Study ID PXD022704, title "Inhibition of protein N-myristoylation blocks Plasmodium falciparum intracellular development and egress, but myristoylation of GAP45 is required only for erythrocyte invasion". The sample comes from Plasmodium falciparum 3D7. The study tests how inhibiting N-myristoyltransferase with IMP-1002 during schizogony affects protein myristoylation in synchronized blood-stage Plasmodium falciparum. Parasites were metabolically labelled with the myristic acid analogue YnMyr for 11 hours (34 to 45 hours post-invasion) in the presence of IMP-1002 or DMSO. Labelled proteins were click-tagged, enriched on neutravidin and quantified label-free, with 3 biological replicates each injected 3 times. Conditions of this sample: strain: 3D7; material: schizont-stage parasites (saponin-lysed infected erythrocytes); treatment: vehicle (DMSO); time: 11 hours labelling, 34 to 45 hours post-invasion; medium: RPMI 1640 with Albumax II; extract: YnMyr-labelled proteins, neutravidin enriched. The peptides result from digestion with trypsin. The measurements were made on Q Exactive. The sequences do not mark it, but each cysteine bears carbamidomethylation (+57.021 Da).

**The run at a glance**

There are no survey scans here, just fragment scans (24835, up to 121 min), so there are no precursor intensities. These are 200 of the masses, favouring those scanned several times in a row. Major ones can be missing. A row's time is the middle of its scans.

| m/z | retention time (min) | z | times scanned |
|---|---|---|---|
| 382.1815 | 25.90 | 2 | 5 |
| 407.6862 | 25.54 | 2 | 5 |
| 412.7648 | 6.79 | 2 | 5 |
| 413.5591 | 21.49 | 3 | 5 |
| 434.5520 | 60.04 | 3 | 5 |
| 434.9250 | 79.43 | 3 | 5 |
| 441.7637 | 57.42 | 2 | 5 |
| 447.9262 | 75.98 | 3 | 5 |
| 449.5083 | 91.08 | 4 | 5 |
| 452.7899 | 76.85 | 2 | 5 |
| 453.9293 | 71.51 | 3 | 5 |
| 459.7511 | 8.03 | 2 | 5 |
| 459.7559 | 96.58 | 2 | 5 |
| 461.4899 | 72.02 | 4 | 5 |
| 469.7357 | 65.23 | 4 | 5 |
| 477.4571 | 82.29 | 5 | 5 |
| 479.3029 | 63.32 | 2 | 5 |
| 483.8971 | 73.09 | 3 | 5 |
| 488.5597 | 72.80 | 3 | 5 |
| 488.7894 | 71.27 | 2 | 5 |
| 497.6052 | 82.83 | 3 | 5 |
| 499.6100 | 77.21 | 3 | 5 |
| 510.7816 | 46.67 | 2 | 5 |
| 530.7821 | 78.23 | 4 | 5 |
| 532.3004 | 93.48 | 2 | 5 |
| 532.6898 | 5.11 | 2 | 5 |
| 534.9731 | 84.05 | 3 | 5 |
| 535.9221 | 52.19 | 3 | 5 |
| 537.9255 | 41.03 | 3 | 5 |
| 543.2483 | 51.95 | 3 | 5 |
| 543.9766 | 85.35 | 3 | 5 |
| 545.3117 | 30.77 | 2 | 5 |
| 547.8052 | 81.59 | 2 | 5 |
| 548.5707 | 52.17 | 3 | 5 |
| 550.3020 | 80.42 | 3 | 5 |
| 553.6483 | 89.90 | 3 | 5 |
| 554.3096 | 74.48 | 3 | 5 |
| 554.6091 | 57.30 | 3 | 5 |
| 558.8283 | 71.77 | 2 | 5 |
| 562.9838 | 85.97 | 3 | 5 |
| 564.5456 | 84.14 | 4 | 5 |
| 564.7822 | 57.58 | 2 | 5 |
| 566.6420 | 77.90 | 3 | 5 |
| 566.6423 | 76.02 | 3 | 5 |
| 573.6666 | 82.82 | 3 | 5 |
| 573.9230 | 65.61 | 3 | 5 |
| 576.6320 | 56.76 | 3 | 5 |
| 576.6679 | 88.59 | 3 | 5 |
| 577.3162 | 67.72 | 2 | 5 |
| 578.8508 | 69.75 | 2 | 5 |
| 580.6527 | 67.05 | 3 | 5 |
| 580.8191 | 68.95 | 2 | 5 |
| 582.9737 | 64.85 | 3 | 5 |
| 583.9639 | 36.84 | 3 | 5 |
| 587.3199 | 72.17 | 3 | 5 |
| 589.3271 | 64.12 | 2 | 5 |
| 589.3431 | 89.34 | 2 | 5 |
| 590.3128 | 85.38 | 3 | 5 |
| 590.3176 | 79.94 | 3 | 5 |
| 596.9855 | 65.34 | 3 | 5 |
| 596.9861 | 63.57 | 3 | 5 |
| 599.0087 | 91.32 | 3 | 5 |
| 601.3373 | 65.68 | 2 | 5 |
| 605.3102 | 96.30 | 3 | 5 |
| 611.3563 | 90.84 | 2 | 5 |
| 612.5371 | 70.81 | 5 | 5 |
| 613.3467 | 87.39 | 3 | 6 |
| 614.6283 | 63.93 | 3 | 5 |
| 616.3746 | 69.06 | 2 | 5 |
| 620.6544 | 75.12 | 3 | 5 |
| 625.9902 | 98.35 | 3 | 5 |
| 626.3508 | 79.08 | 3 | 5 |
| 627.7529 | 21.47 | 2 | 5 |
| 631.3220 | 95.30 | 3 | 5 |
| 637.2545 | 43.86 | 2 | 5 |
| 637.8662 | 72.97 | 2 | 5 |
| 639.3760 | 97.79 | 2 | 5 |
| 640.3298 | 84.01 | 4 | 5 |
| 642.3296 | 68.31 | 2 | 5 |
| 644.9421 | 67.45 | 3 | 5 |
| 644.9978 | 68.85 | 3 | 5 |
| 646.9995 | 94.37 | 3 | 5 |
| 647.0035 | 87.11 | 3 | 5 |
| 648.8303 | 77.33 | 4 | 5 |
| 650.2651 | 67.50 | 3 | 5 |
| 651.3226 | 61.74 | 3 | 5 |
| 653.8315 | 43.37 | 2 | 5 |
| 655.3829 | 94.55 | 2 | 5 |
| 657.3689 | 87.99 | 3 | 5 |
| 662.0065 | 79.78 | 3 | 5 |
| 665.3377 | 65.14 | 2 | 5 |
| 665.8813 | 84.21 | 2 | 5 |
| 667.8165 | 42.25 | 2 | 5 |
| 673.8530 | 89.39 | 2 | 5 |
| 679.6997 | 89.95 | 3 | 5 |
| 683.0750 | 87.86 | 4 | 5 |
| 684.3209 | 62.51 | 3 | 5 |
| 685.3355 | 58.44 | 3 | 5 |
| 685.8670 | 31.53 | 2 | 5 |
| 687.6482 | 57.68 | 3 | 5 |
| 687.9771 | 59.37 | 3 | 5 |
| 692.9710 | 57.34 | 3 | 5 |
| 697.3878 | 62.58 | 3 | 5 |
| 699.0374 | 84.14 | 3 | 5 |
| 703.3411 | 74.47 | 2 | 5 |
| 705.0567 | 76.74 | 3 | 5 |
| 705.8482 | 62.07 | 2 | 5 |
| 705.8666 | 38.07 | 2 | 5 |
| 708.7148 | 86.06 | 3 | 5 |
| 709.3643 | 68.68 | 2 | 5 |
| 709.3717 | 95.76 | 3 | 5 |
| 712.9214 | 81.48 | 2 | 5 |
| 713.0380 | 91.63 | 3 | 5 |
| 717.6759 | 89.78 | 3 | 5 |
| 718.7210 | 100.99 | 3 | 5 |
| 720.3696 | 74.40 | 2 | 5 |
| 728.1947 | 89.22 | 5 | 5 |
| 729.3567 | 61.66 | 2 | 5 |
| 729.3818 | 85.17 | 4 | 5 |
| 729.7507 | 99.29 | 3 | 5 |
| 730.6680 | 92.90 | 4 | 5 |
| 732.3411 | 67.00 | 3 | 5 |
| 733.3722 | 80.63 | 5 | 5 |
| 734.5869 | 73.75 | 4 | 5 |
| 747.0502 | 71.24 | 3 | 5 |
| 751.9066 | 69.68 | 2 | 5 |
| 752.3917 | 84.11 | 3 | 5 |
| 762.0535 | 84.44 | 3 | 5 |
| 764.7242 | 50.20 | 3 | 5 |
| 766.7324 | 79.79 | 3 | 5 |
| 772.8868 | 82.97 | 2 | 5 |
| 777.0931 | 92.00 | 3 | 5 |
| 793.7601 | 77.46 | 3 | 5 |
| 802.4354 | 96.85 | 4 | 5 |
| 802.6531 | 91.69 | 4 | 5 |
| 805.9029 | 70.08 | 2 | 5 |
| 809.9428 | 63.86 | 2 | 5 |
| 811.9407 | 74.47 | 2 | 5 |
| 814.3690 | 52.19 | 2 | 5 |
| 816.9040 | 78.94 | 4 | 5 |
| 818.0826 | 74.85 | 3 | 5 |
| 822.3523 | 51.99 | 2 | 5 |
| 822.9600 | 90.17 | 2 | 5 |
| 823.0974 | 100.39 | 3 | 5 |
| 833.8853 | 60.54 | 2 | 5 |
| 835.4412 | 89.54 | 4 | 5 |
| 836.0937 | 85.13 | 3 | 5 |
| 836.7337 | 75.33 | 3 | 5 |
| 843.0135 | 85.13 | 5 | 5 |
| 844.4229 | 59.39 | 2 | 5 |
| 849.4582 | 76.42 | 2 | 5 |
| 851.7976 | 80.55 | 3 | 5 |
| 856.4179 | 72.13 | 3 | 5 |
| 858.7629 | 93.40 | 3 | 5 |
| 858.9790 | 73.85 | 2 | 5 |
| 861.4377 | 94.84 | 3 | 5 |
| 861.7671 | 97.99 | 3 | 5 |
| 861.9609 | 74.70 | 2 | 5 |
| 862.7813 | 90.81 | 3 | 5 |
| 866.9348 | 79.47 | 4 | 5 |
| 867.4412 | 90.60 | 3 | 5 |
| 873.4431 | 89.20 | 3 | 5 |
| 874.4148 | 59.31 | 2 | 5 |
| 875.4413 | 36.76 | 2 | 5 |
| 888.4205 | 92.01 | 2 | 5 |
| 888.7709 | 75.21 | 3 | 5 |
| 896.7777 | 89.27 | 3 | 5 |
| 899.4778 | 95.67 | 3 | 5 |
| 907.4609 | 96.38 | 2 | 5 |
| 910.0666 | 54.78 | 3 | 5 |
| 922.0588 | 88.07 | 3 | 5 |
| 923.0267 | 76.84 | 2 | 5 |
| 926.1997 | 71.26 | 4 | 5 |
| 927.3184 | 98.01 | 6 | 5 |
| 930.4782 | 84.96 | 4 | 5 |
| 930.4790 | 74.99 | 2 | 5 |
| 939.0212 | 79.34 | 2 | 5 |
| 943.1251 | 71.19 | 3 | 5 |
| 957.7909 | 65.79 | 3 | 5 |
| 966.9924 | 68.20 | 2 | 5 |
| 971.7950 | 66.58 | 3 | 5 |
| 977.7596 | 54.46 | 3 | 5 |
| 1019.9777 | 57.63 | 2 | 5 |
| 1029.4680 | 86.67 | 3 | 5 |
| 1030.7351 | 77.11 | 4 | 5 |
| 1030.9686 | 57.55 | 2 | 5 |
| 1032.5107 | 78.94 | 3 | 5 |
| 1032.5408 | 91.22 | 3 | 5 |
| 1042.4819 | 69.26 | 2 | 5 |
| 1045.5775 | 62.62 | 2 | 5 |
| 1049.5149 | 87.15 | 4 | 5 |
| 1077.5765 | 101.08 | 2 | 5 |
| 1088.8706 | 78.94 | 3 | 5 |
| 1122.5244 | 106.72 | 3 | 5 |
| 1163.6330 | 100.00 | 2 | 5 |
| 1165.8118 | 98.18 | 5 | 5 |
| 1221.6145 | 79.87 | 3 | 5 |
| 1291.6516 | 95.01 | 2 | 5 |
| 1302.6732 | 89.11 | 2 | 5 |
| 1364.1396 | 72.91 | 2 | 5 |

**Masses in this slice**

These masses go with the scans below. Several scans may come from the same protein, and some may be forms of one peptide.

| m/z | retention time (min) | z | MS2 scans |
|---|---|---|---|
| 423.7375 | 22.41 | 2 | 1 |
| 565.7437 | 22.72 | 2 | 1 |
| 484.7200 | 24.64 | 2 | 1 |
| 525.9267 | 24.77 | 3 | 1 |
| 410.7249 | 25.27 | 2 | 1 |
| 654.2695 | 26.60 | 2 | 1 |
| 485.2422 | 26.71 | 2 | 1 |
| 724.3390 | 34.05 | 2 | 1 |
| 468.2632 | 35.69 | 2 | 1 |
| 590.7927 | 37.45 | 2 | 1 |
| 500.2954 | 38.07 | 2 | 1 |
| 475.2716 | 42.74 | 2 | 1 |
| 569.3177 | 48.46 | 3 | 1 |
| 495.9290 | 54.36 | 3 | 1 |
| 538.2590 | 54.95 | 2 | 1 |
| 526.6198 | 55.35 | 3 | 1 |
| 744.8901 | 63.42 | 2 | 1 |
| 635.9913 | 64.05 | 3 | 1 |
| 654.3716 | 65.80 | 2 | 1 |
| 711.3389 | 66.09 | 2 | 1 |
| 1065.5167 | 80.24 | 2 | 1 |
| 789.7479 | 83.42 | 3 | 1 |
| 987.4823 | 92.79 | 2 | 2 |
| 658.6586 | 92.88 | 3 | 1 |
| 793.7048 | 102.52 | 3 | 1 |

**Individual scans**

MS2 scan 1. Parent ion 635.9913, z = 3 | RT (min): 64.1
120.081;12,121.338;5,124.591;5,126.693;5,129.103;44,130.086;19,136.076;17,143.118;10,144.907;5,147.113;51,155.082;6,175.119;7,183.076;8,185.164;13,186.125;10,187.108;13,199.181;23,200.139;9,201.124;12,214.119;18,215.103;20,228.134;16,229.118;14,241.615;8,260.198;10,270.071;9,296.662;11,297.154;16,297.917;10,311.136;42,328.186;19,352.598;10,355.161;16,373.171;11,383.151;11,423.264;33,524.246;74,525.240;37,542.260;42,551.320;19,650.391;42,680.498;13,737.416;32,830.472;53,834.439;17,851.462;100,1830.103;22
Peak annotations: 147.113 y1; 260.198 y2; 423.264 y3; 551.320 y4; 650.391 y5; 737.416 y6; 851.462 y7; 542.260 b5; 129.103 y1-H2O; 130.086 y1-NH3; 834.439 y7-NH3; 183.076 b2-H2O; 311.136 b3-H2O; 524.246 b5-H2O; 186.125 NV-CO internal; 187.108 SV internal; 200.139 LN-CO internal; 201.124 ID-CO internal; 214.119 NV internal; 228.134 LN internal; 229.118 ID internal; 328.186 VID internal; 136.076 Y immonium
Candidate: EAQNVIDN[Deamidated]GLNSVQYLK, probability 90%
Protein: Rhoptry neck protein 5 (PF3D7_0817700, C0H4V4)

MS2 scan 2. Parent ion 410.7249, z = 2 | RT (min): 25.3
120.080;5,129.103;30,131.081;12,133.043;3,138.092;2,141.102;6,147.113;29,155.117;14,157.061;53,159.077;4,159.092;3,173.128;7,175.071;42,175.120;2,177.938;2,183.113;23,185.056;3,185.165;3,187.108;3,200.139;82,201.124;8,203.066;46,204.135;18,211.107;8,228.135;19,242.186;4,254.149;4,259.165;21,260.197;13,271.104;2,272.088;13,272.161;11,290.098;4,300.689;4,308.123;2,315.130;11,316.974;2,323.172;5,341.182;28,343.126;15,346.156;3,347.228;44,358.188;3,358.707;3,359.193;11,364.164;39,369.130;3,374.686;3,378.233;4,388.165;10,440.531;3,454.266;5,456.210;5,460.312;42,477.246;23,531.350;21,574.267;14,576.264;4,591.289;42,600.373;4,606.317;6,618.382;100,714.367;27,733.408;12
Peak annotations: 147.113 y1; 260.197 y2; 347.228 y3; 460.312 y4; 531.350 y5; 618.382 y6; 733.408 y7; 203.066 b2; 290.098 b3; 129.103 y1-H2O; 242.186 y2-H2O; 600.373 y6-H2O; 300.689 y6-H2O(2+); 185.056 b2-H2O; 272.088 b3-H2O; 343.126 b4-H2O; 456.210 b5-H2O; 175.071 a2; 254.149 SAI-H2O internal; 272.161 SAI internal; 359.193 SAIS internal
Candidate: SDSAISIK, probability 99%
Protein: Rhoptry neck protein 5 (PF3D7_0817700, C0H4V4)

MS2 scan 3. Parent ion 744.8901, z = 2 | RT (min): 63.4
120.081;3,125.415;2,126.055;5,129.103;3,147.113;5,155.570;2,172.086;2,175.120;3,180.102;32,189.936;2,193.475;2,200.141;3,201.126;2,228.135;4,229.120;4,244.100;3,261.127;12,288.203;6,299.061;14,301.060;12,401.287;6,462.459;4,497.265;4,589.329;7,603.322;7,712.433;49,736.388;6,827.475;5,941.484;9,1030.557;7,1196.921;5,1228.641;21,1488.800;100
Peak annotations: 175.120 y1; 288.203 y2; 401.287 y3; 712.433 y6; 827.475 y7; 1228.641 y11; 261.127 b2; 736.388 parent-NH3(2+)
Candidate: LM[Oxidation]SSLNDPVDILR, probability 99%
Protein: Rhoptry neck protein 5 (PF3D7_0817700, C0H4V4)

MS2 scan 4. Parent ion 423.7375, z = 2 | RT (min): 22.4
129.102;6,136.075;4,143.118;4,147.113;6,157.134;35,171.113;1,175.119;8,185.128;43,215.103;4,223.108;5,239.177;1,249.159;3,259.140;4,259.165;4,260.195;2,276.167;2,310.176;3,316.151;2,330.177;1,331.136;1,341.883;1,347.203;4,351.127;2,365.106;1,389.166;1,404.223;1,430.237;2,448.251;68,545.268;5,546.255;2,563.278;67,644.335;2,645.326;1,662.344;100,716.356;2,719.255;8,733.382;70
Peak annotations: 175.119 y1; 276.167 y2; 347.203 y3; 448.251 y4; 563.278 y5; 662.344 y6; 733.382 y7; 185.128 b2; 259.140 y2-NH3; 330.177 y3-NH3; 430.237 y4-H2O; 545.268 y5-H2O; 546.255 y5-NH3; 644.335 y6-H2O; 645.326 y6-NH3; 716.356 y7-NH3; 157.134 a2; 143.118 AV-CO internal; 171.113 AV internal; 215.103 VD internal; 316.151 VDT internal; 389.166 DTAT internal
Candidate: IAVDTATR, probability 99%
Protein: Rhoptry neck protein 5 (PF3D7_0817700, C0H4V4)

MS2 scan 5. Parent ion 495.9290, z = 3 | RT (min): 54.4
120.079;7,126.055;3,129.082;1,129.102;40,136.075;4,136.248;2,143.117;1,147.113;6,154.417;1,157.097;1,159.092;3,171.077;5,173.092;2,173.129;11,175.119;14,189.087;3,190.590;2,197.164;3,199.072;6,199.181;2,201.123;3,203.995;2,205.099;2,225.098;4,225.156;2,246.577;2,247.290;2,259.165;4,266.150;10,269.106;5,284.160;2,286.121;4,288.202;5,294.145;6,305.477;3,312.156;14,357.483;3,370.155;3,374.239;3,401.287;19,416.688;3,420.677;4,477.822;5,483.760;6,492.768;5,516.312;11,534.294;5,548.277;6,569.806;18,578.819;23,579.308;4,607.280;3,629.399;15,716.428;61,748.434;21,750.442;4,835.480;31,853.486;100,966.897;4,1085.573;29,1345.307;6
Peak annotations: 175.119 y1; 288.202 y2; 401.287 y3; 516.312 y4; 629.399 y5; 716.428 y6; 853.486 y7; 492.768 y8(2+); 1085.573 y9; 578.819 y10(2+); 835.480 y7-H2O; 483.760 y8-H2O(2+); 534.294 y9-H2O(2+); 569.806 y10-H2O(2+); 199.072 b2-H2O; 312.156 b3-H2O; 189.087 a2; 173.092 AT internal; 173.129 SL-CO internal; 201.123 SL internal; 225.098 HS internal; 269.106 MH internal; 370.155 TMH internal
Candidate: ESLATMHSLDIIR, probability 99%
Protein: Rhoptry neck protein 5 (PF3D7_0817700, C0H4V4)

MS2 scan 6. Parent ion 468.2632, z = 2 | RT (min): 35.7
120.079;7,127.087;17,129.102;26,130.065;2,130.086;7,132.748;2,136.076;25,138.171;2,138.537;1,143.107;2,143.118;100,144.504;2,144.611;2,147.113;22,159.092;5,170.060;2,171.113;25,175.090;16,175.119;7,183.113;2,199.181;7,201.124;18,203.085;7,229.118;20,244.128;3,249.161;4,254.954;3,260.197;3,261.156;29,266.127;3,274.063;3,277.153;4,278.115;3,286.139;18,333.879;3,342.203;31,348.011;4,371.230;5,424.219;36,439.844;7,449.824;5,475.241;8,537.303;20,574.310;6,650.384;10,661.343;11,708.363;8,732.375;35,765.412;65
Peak annotations: 147.113 y1; 261.156 y2; 424.219 y3; 537.303 y4; 650.384 y5; 765.412 y6; 171.113 b2; 286.139 b3; 129.102 y1-H2O; 130.086 y1-NH3; 244.128 y2-NH3; 143.118 a2; 201.124 DI-CO internal; 229.118 DI internal; 249.161 IY-CO internal; 277.153 IY internal; 278.115 YN internal; 342.203 DII internal; 136.076 Y immonium
Candidate: AVDIIYNK, probability 99%
Protein: Rhoptry neck protein 5 (PF3D7_0817700, C0H4V4)

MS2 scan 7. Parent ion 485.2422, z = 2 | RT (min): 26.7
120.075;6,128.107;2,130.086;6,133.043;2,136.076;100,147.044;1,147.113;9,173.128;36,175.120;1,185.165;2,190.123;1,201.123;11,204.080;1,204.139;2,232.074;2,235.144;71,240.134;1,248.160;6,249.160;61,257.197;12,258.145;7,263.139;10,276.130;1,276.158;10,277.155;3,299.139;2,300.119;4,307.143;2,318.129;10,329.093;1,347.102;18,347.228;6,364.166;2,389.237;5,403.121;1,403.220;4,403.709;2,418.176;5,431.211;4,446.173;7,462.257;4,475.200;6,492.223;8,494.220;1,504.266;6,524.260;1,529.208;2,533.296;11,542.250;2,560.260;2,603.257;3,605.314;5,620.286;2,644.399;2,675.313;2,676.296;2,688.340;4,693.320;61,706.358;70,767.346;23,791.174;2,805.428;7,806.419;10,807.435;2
Peak annotations: 147.113 y1; 248.160 y2; 347.228 y3; 462.257 y4; 533.296 y5; 693.320 y6; 806.419 y7; 403.709 y7(2+); 277.155 b2; 130.086 y1-NH3; 258.145 y5-H2O(2+); 675.313 y6-H2O; 676.296 y6-NH3; 249.160 a2; 204.080 CA-CO internal; 232.074 CA internal; 347.102 CAD internal; 446.173 CADV internal; 133.043 C(cam) immonium; 136.076 Y immonium
Candidate: YICADVTK, probability 90%
Protein: Rhoptry neck protein 5 (PF3D7_0817700, C0H4V4)
Probably mixed in: SIFQQGCK, charge 2, m/z 484.24; its peaks: 201.123 b2; 307.143 y2; 364.166 y3; 492.223 y4; 620.286 y5; 767.346 y6

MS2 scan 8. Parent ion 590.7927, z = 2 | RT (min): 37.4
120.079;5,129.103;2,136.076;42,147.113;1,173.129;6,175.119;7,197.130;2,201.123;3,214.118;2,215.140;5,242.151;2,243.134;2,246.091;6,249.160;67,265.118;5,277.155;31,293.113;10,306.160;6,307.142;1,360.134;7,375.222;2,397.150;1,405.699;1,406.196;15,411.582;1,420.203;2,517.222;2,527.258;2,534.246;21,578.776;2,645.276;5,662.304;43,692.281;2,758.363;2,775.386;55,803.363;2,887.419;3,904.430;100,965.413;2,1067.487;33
Peak annotations: 175.119 y1; 306.160 y2; 420.203 y3; 534.246 y4; 662.304 y5; 775.386 y6; 904.430 y7; 1067.487 y8; 277.155 b2; 406.196 b3; 517.222 y4-NH3; 645.276 y5-NH3; 758.363 y6-NH3; 249.160 a2; 215.140 EL-CO internal; 242.151 LQ internal; 243.134 EL internal; 246.091 NM internal; 265.118 YE-CO internal; 293.113 YE internal; 360.134 NNM internal; 136.076 Y immonium
Candidate: IYELQNNMR, probability 99%
Protein: Rhoptry neck protein 5 (PF3D7_0817700, C0H4V4)

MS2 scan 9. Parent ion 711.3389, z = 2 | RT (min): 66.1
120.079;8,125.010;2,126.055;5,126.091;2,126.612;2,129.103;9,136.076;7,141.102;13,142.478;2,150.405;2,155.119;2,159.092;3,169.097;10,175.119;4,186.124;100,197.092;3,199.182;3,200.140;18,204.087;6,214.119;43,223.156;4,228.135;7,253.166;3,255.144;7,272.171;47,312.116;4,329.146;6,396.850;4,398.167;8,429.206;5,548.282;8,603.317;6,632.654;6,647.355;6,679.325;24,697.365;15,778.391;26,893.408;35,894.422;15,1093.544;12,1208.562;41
Peak annotations: 175.119 y1; 272.171 y2; 548.282 y4; 679.325 y5; 778.391 y6; 1093.544 y9; 1208.562 y10; 214.119 b2; 329.146 b3; 255.144 y2-NH3; 197.092 b2-NH3; 312.116 b3-NH3; 398.167 b4-H2O; 186.124 a2; 120.079 F immonium
Candidate: NVDSIDVMFEPR, probability 99%
Protein: Rhoptry neck protein 5 (PF3D7_0817700, C0H4V4)

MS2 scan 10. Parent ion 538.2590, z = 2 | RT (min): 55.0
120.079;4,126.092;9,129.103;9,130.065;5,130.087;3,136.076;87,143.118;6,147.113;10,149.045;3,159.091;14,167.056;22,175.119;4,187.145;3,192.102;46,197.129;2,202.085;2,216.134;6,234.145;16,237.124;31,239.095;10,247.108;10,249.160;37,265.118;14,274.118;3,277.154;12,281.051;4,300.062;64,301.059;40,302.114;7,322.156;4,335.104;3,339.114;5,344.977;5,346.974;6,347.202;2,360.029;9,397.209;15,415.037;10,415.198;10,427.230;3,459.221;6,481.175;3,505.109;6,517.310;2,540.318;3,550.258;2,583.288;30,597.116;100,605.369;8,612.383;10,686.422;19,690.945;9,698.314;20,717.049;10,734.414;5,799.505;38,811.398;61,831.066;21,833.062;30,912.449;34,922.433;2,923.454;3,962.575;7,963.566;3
Peak annotations: 147.113 y1; 234.145 y2; 397.209 y3; 583.288 y4; 698.314 y5; 811.398 y6; 912.449 y7; 265.118 b2; 129.103 y1-H2O; 130.087 y1-NH3; 216.134 y2-H2O; 247.108 b2-H2O; 237.124 a2; 415.198 LDW internal; 136.076 Y immonium; 159.091 W immonium
Candidate: YTLDWYSK, probability 99%
Protein: Rhoptry neck protein 5 (PF3D7_0817700, C0H4V4)

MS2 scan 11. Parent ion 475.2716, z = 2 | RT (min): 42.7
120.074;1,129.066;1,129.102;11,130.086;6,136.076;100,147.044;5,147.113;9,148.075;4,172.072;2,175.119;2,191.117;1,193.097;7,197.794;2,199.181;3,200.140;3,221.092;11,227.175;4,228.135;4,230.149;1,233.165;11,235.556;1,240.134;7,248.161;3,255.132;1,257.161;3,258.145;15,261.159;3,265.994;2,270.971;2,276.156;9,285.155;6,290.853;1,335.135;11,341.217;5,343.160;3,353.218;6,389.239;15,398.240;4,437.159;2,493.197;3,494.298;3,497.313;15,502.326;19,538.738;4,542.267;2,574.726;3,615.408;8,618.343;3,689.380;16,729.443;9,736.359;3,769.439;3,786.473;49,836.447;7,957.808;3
Peak annotations: 147.113 y1; 276.156 y2; 389.239 y3; 502.326 y4; 615.408 y5; 786.473 y7; 221.092 b2; 335.135 b3; 129.102 y1-H2O; 130.086 y1-NH3; 258.145 y2-H2O; 769.439 y7-NH3; 193.097 a2; 172.072 GN internal; 199.181 IL-CO internal; 200.140 NI-CO internal; 227.175 IL internal; 228.135 NI internal; 285.155 GNI internal; 341.217 NIL internal; 398.240 GNIL internal; 136.076 Y immonium
Candidate: YGNILLEK, probability 99%
Protein: Inner membrane complex protein (PF3D7_1345600, A0A5K1K8Y1)

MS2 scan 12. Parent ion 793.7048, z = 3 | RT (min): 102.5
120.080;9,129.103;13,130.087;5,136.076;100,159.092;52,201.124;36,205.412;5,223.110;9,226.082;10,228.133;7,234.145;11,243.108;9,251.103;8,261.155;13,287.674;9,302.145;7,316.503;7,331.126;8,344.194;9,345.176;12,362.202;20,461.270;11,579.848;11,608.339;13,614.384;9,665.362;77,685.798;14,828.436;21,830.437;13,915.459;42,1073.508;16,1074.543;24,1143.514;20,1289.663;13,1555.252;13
Peak annotations: 234.145 y2; 362.202 y3; 461.270 y4; 608.339 y5; 665.362 y6; 828.436 y7; 915.459 y8; 1073.508 y10; 1143.514 b9; 129.103 y1-H2O; 130.087 y1-NH3; 344.194 y3-H2O; 345.176 y3-NH3; 201.124 a2; 228.133 VQ internal; 243.108 NQ internal; 251.103 YS internal; 120.080 F immonium; 136.076 Y immonium; 159.092 W immonium
Candidate: DLWNQIQNMYSASYGFVQSK, probability 90%
Protein: Rhoptry neck protein 5 (PF3D7_0817700, C0H4V4)

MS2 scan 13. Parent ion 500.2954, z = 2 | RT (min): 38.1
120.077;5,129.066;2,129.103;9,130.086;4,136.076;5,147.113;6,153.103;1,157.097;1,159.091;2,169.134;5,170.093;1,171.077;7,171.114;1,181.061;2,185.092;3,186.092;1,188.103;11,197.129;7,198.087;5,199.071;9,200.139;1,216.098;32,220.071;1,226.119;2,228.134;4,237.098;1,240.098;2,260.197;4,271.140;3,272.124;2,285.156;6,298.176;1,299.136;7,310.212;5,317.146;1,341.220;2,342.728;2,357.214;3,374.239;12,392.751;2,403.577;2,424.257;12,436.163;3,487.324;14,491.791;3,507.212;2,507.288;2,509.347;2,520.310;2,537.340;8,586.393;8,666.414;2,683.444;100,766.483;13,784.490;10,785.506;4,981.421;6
Peak annotations: 147.113 y1; 260.197 y2; 374.239 y3; 487.324 y4; 586.393 y5; 683.444 y6; 784.490 y7; 392.751 y7(2+); 216.098 b2; 317.146 b3; 129.103 y1-H2O; 130.086 y1-NH3; 357.214 y3-NH3; 666.414 y6-NH3; 766.483 y7-H2O; 198.087 b2-H2O; 199.071 b2-NH3; 299.136 b3-H2O; 188.103 a2; 169.134 PV-CO internal; 197.129 PV internal; 200.139 IN-CO internal; 228.134 IN internal; 298.176 TPV internal; 310.212 PVI internal; 341.220 INL internal; 424.257 PVIN internal; 537.340 PVINL internal
Candidate: NTTPVINLK, probability 99%
Protein: Rhoptry neck protein 5 (PF3D7_0817700, C0H4V4)

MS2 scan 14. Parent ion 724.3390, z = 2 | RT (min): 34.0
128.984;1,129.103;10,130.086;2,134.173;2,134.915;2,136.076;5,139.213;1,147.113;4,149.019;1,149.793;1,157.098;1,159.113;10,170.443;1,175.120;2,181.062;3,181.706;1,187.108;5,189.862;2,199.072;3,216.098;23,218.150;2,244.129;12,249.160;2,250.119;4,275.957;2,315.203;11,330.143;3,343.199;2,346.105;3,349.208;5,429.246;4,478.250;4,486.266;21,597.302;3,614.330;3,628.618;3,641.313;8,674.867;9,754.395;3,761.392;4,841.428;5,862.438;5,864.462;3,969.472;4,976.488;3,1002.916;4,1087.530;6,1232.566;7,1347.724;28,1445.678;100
Peak annotations: 147.113 y1; 349.208 y3; 478.250 y4; 641.313 y5; 754.395 y6; 841.428 y7; 1232.566 y10; 216.098 b2; 330.143 b3; 129.103 y1-H2O; 130.086 y1-NH3; 199.072 b2-NH3; 136.076 Y immonium
Candidate: SQNYNSLYETTK, probability 99%
Protein: Rhoptry neck protein 5 (PF3D7_0817700, C0H4V4)

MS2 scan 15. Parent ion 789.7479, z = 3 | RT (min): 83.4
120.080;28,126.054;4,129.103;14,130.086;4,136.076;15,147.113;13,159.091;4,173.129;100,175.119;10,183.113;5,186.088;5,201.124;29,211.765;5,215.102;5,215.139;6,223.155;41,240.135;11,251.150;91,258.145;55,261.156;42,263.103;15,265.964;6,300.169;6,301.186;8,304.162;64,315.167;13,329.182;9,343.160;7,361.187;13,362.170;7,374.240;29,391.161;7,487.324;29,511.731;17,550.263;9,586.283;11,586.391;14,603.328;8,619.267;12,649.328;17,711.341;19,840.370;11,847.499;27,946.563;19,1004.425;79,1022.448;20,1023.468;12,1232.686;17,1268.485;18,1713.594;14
Peak annotations: 147.113 y1; 261.156 y2; 374.240 y3; 487.324 y4; 586.391 y5; 847.499 y7; 946.563 y8; 1232.686 y11; 251.150 b2; 550.263 b5; 649.328 b6; 1022.448 b10; 511.731 b10(2+); 711.341 b14(2+); 129.103 y1-H2O; 130.086 y1-NH3; 223.155 a2; 173.129 SL-CO internal; 183.113 SL-H2O internal; 186.088 AN internal; 201.124 SL internal; 215.102 DV internal; 315.167 NSL internal; 361.187 VNF internal; 120.080 F immonium
Candidate: HLPSDVN[Deamidated]GNSLANTVNFVILNK, probability 75%; or HLPSDVNGN[Deamidated]SLANTVNFVILNK, probability 15%
Protein: Rhoptry neck protein 5 (PF3D7_0817700, C0H4V4)

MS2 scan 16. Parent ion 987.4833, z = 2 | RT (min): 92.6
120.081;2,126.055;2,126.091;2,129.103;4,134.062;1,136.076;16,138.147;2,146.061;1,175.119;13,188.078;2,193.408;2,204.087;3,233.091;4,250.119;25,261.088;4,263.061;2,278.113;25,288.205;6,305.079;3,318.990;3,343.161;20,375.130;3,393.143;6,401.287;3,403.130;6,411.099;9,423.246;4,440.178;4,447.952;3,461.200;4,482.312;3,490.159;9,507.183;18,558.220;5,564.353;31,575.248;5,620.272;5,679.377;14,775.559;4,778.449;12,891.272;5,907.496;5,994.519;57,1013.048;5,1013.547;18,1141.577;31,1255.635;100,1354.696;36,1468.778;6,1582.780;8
Peak annotations: 175.119 y1; 288.205 y2; 401.287 y3; 564.353 y4; 679.377 y5; 778.449 y6; 907.496 y7; 994.519 y8; 1141.577 y9; 1255.635 y10; 1354.696 y11; 278.113 b2; 507.183 b4; 620.272 b5; 261.088 b2-NH3; 375.130 b3-NH3; 490.159 b4-NH3; 250.119 a2; 343.161 NDL internal; 393.143 YND internal; 120.081 F immonium; 136.076 Y immonium
Candidate: NYNDLVNFSEVDYLLR, probability 99%
Protein: Rhoptry neck protein 5 (PF3D7_0817700, C0H4V4)

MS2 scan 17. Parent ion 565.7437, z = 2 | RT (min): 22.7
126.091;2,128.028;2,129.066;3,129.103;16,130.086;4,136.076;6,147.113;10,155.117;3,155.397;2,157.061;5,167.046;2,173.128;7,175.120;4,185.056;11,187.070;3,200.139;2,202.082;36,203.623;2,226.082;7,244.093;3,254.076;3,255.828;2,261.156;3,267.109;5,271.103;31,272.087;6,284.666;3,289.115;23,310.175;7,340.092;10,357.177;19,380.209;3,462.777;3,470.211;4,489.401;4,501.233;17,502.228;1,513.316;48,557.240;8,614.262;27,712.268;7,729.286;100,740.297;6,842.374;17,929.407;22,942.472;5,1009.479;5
Peak annotations: 147.113 y1; 310.175 y2; 470.211 y3; 557.240 y4; 614.262 y5; 729.286 y6; 842.374 y7; 929.407 y8; 202.082 b2; 289.115 b3; 129.103 y1-H2O; 130.086 y1-NH3; 712.268 y6-NH3; 185.056 b2-NH3; 271.103 b3-H2O; 272.087 b3-NH3; 136.076 Y immonium
Candidate: SNSLN[Deamidated]GSCYK, probability 99%
Protein: Inner membrane complex protein (PF3D7_1345600, A0A5K1K8Y1)

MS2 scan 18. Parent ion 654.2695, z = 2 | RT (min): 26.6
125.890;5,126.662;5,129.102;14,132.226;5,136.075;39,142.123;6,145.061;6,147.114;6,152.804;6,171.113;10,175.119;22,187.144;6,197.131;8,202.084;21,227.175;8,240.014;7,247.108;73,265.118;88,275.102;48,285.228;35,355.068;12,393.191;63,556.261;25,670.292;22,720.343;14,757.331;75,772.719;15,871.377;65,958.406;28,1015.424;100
Peak annotations: 175.119 y1; 393.191 y3; 556.261 y4; 670.292 y5; 757.331 y6; 871.377 y7; 958.406 y8; 1015.424 y9; 275.102 b2-H2O; 265.118 a2; 145.061 GS internal; 202.084 SN internal; 136.075 Y immonium
Candidate: EYGSNSNYSMR, probability 99%
Protein: Inner membrane complex protein (PF3D7_1345600, A0A5K1K8Y1)

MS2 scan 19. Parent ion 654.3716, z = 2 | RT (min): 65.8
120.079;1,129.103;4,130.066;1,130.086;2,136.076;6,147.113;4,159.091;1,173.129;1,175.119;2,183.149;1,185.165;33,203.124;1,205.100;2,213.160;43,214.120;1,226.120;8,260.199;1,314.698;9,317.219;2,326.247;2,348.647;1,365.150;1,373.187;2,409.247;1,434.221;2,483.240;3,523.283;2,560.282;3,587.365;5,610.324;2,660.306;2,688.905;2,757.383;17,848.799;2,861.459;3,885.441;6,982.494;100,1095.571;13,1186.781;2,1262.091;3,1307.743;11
Peak annotations: 147.113 y1; 409.247 y3; 523.283 y4; 610.324 y5; 757.383 y6; 885.441 y7; 982.494 y8; 1095.571 y9; 213.160 b2; 326.247 b3; 129.103 y1-H2O; 130.086 y1-NH3; 434.221 y7-H2O(2+); 483.240 y8-NH3(2+); 185.165 a2; 226.120 PQ internal; 373.187 PQF internal; 120.079 F immonium; 136.076 Y immonium
Candidate: IVLPQFSNYVK, probability 99%
Protein: Inner membrane complex protein (PF3D7_1345600, A0A5K1K8Y1)

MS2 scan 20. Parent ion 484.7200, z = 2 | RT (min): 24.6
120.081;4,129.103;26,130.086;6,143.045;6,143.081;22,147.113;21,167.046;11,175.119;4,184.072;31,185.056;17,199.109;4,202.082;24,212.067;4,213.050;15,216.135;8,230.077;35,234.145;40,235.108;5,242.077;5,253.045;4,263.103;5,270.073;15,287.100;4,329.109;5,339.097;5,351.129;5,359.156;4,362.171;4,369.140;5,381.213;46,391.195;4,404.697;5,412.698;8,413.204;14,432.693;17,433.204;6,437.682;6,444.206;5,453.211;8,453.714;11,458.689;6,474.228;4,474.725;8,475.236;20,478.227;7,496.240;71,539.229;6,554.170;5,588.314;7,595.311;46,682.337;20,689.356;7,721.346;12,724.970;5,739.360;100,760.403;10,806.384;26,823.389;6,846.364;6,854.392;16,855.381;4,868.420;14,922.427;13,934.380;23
Peak annotations: 147.113 y1; 234.145 y2; 381.213 y3; 496.240 y4; 595.311 y5; 682.337 y6; 739.360 y7; 854.392 y8; 230.077 b2; 287.100 b3; 129.103 y1-H2O; 130.086 y1-NH3; 216.135 y2-H2O; 478.227 y4-H2O; 721.346 y7-H2O; 212.067 b2-H2O; 213.050 b2-NH3; 270.073 b3-NH3; 202.082 a2; 235.108 FS internal; 263.103 DF internal; 359.156 DGSV internal; 362.171 VDF internal; 120.081 F immonium
Candidate: NDGSVDFSK, probability 99%
Protein: Rhoptry neck protein 5 (PF3D7_0817700, C0H4V4)

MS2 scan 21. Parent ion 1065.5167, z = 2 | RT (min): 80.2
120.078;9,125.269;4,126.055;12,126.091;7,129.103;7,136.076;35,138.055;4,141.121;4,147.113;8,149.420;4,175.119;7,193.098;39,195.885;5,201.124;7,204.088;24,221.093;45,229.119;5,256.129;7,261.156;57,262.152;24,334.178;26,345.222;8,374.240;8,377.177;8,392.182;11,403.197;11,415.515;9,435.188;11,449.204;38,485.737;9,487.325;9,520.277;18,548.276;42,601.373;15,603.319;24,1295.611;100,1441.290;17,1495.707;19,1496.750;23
Peak annotations: 147.113 y1; 261.156 y2; 374.240 y3; 487.325 y4; 601.373 y5; 1295.611 y11; 221.093 b2; 334.178 b3; 449.204 b4; 548.276 b5; 129.103 y1-H2O; 193.098 a2; 520.277 a5; 201.124 SI internal; 229.119 LD internal; 392.182 YLD internal; 136.076 Y immonium
Candidate: GYLDVSSISTDDEFNLINK, probability 99%
Protein: Rhoptry neck protein 5 (PF3D7_0817700, C0H4V4)

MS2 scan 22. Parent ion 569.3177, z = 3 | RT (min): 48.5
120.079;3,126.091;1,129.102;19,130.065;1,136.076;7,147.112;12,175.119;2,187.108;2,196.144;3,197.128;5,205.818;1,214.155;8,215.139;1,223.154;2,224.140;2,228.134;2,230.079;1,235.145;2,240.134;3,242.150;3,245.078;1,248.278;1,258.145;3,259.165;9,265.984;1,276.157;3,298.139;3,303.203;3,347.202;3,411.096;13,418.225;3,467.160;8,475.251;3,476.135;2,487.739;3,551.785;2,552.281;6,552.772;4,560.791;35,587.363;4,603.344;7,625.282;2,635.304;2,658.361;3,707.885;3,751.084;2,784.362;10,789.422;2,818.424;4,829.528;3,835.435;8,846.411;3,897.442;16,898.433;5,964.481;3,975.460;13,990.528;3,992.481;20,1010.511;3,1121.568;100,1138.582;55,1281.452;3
Peak annotations: 147.112 y1; 303.203 y3; 418.225 y4; 475.251 y5; 603.344 y6; 658.361 y12(2+); 707.885 y13(2+); 789.422 y14(2+); 635.304 b5; 990.528 b8; 129.102 y1-H2O; 136.076 Y immonium
Candidate: KYVDELEILKGDGVK, probability 90%
Protein: Rhoptry neck protein 5 (PF3D7_0817700, C0H4V4)

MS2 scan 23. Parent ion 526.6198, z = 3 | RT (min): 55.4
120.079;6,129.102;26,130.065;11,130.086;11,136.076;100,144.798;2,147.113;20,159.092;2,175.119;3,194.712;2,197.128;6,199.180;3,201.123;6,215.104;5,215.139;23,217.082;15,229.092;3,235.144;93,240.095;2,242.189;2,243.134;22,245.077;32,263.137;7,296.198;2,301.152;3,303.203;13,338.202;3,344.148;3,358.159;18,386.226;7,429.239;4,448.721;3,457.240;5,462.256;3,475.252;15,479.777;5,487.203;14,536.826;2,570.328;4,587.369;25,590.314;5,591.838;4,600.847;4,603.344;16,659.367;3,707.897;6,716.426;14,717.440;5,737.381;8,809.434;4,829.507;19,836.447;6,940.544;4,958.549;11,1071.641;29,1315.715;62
Against scan 22, this peptide measures about 128.09 Da lighter. The peaks in common include scan 22's y1, y3, y5, y6 and y13(2+).
Peak annotations: 147.113 y1; 303.203 y3; 475.252 y5; 603.344 y6; 716.426 y7; 829.507 y8; 958.549 y9; 479.777 y9(2+); 1071.641 y10; 600.847 y11(2+); 1315.715 y12; 707.897 y13(2+); 263.137 b2; 129.102 y1-H2O; 130.086 y1-NH3; 457.240 y5-H2O; 940.544 y9-H2O; 591.838 y11-H2O(2+); 235.144 a2; 215.104 VD internal; 215.139 EL-CO internal; 217.082 DE-CO internal; 242.189 LK internal; 243.134 EL internal; 245.077 DE internal; 301.152 KGD internal; 358.159 DEL internal; 487.203 DELE internal; 136.076 Y immonium
Candidate: YVDELEILKGDGVK, probability 99%
Protein: Rhoptry neck protein 5 (PF3D7_0817700, C0H4V4)

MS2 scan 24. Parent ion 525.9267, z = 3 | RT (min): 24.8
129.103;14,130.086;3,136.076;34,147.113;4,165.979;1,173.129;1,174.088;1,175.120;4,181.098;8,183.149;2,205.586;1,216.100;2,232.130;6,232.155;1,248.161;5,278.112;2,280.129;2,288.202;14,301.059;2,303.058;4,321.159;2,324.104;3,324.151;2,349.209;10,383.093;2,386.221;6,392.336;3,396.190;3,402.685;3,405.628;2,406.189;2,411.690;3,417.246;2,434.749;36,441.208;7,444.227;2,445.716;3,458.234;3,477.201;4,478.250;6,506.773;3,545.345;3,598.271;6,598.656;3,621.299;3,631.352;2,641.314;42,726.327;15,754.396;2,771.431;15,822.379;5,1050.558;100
Against scan 14, the neutral mass is about 128.09 Da heavier. Recurring here: that scan's y1, y3, y4, y5 and y6. Shifted by that mass: scan 14's b3 to 458.234 (b4 here).
Peak annotations: 147.113 y1; 248.161 y2; 349.209 y3; 478.250 y4; 641.314 y5; 321.159 y5(2+); 754.396 y6; 458.234 b4; 621.299 b5; 822.379 b7; 411.690 b7(2+); 129.103 y1-H2O; 130.086 y1-NH3; 441.208 b4-NH3; 402.685 b7-H2O(2+); 136.076 Y immonium
Candidate: KSQNYNSLYETTK, probability 99%
Protein: Rhoptry neck protein 5 (PF3D7_0817700, C0H4V4)

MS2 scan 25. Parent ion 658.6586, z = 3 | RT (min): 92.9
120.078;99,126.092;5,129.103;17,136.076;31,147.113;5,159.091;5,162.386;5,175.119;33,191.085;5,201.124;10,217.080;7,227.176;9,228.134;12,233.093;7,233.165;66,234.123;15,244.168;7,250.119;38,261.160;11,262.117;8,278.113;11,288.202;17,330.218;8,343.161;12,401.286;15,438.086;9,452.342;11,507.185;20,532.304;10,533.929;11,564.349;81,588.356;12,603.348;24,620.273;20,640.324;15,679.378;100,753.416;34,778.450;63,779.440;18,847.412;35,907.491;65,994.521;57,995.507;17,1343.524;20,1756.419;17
Same neutral mass as scan 16, in a different charge state and at about the same time. The peaks in common include scan 16's y1, y2, y3, y4, y5, y6, y7 and y8.
Peak annotations: 175.119 y1; 288.202 y2; 401.286 y3; 564.349 y4; 679.378 y5; 778.450 y6; 907.491 y7; 994.521 y8; 278.113 b2; 507.185 b4; 620.273 b5; 250.119 a2; 227.176 LL internal; 234.123 NF-CO internal; 262.117 NF internal; 343.161 NDL internal; 120.078 F immonium; 136.076 Y immonium
Candidate: NYNDLVNFSEVDYLLR, probability 99%
Protein: Rhoptry neck protein 5 (PF3D7_0817700, C0H4V4)

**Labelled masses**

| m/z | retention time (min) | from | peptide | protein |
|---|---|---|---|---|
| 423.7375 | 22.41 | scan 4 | IAVDTATR | Rhoptry neck protein 5 (C0H4V4) |
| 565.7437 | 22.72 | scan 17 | SNSLN[Deamidated]GSCYK | Inner membrane complex protein (A0A5K1K8Y1) |
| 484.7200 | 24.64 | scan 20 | NDGSVDFSK | Rhoptry neck protein 5 (C0H4V4) |
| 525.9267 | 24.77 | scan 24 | KSQNYNSLYETTK | Rhoptry neck protein 5 (C0H4V4) |
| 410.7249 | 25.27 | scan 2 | SDSAISIK | Rhoptry neck protein 5 (C0H4V4) |
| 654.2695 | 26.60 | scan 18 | EYGSNSNYSMR | Inner membrane complex protein (A0A5K1K8Y1) |
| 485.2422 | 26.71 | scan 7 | YICADVTK | Rhoptry neck protein 5 (C0H4V4) |
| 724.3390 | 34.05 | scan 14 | SQNYNSLYETTK | Rhoptry neck protein 5 (C0H4V4) |
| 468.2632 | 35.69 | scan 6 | AVDIIYNK | Rhoptry neck protein 5 (C0H4V4) |
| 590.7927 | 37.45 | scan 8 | IYELQNNMR | Rhoptry neck protein 5 (C0H4V4) |
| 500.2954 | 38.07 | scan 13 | NTTPVINLK | Rhoptry neck protein 5 (C0H4V4) |
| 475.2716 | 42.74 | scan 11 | YGNILLEK | Inner membrane complex protein (A0A5K1K8Y1) |
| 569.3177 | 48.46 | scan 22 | KYVDELEILKGDGVK | Rhoptry neck protein 5 (C0H4V4) |
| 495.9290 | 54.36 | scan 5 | ESLATMHSLDIIR | Rhoptry neck protein 5 (C0H4V4) |
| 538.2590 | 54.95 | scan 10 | YTLDWYSK | Rhoptry neck protein 5 (C0H4V4) |
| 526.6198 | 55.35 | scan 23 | YVDELEILKGDGVK | Rhoptry neck protein 5 (C0H4V4) |
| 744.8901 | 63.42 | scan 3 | LM[Oxidation]SSLNDPVDILR | Rhoptry neck protein 5 (C0H4V4) |
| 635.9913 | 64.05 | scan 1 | EAQNVIDN[Deamidated]GLNSVQYLK | Rhoptry neck protein 5 (C0H4V4) |
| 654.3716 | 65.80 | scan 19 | IVLPQFSNYVK | Inner membrane complex protein (A0A5K1K8Y1) |
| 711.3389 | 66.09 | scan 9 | NVDSIDVMFEPR | Rhoptry neck protein 5 (C0H4V4) |
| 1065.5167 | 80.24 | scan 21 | GYLDVSSISTDDEFNLINK | Rhoptry neck protein 5 (C0H4V4) |
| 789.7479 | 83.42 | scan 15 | HLPSDVN[Deamidated]GNSLANTVNFVILNK (uncertain) | Rhoptry neck protein 5 (C0H4V4) |
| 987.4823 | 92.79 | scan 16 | NYNDLVNFSEVDYLLR | Rhoptry neck protein 5 (C0H4V4) |
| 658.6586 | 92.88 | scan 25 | NYNDLVNFSEVDYLLR | Rhoptry neck protein 5 (C0H4V4) |
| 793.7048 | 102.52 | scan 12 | DLWNQIQNMYSASYGFVQSK | Rhoptry neck protein 5 (C0H4V4) |

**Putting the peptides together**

- Scans 1, 2, 3, 4, 5, 6, 7, 8, 9, 10, 12, 13, 14, 15, 16, 20, 21, 22, 23, 24 and 25: 20 peptides of Rhoptry neck protein 5 (PF3D7_0817700, C0H4V4). These scans cover residues 58-69, 147-176, 410-428, 484-516, 603-618, 698-705, 756-776, 810-817, 835-851, 918-925, 967-981, 995-1003, 1088-1109 and 1117-1125 of its 1156 residues.
- Scans 11, 17, 18 and 19: 4 peptides of Inner membrane complex protein (PF3D7_1345600, A0A5K1K8Y1). These scans cover residues 53-63, 96-105, 280-287 and 354-364 of its 370 residues.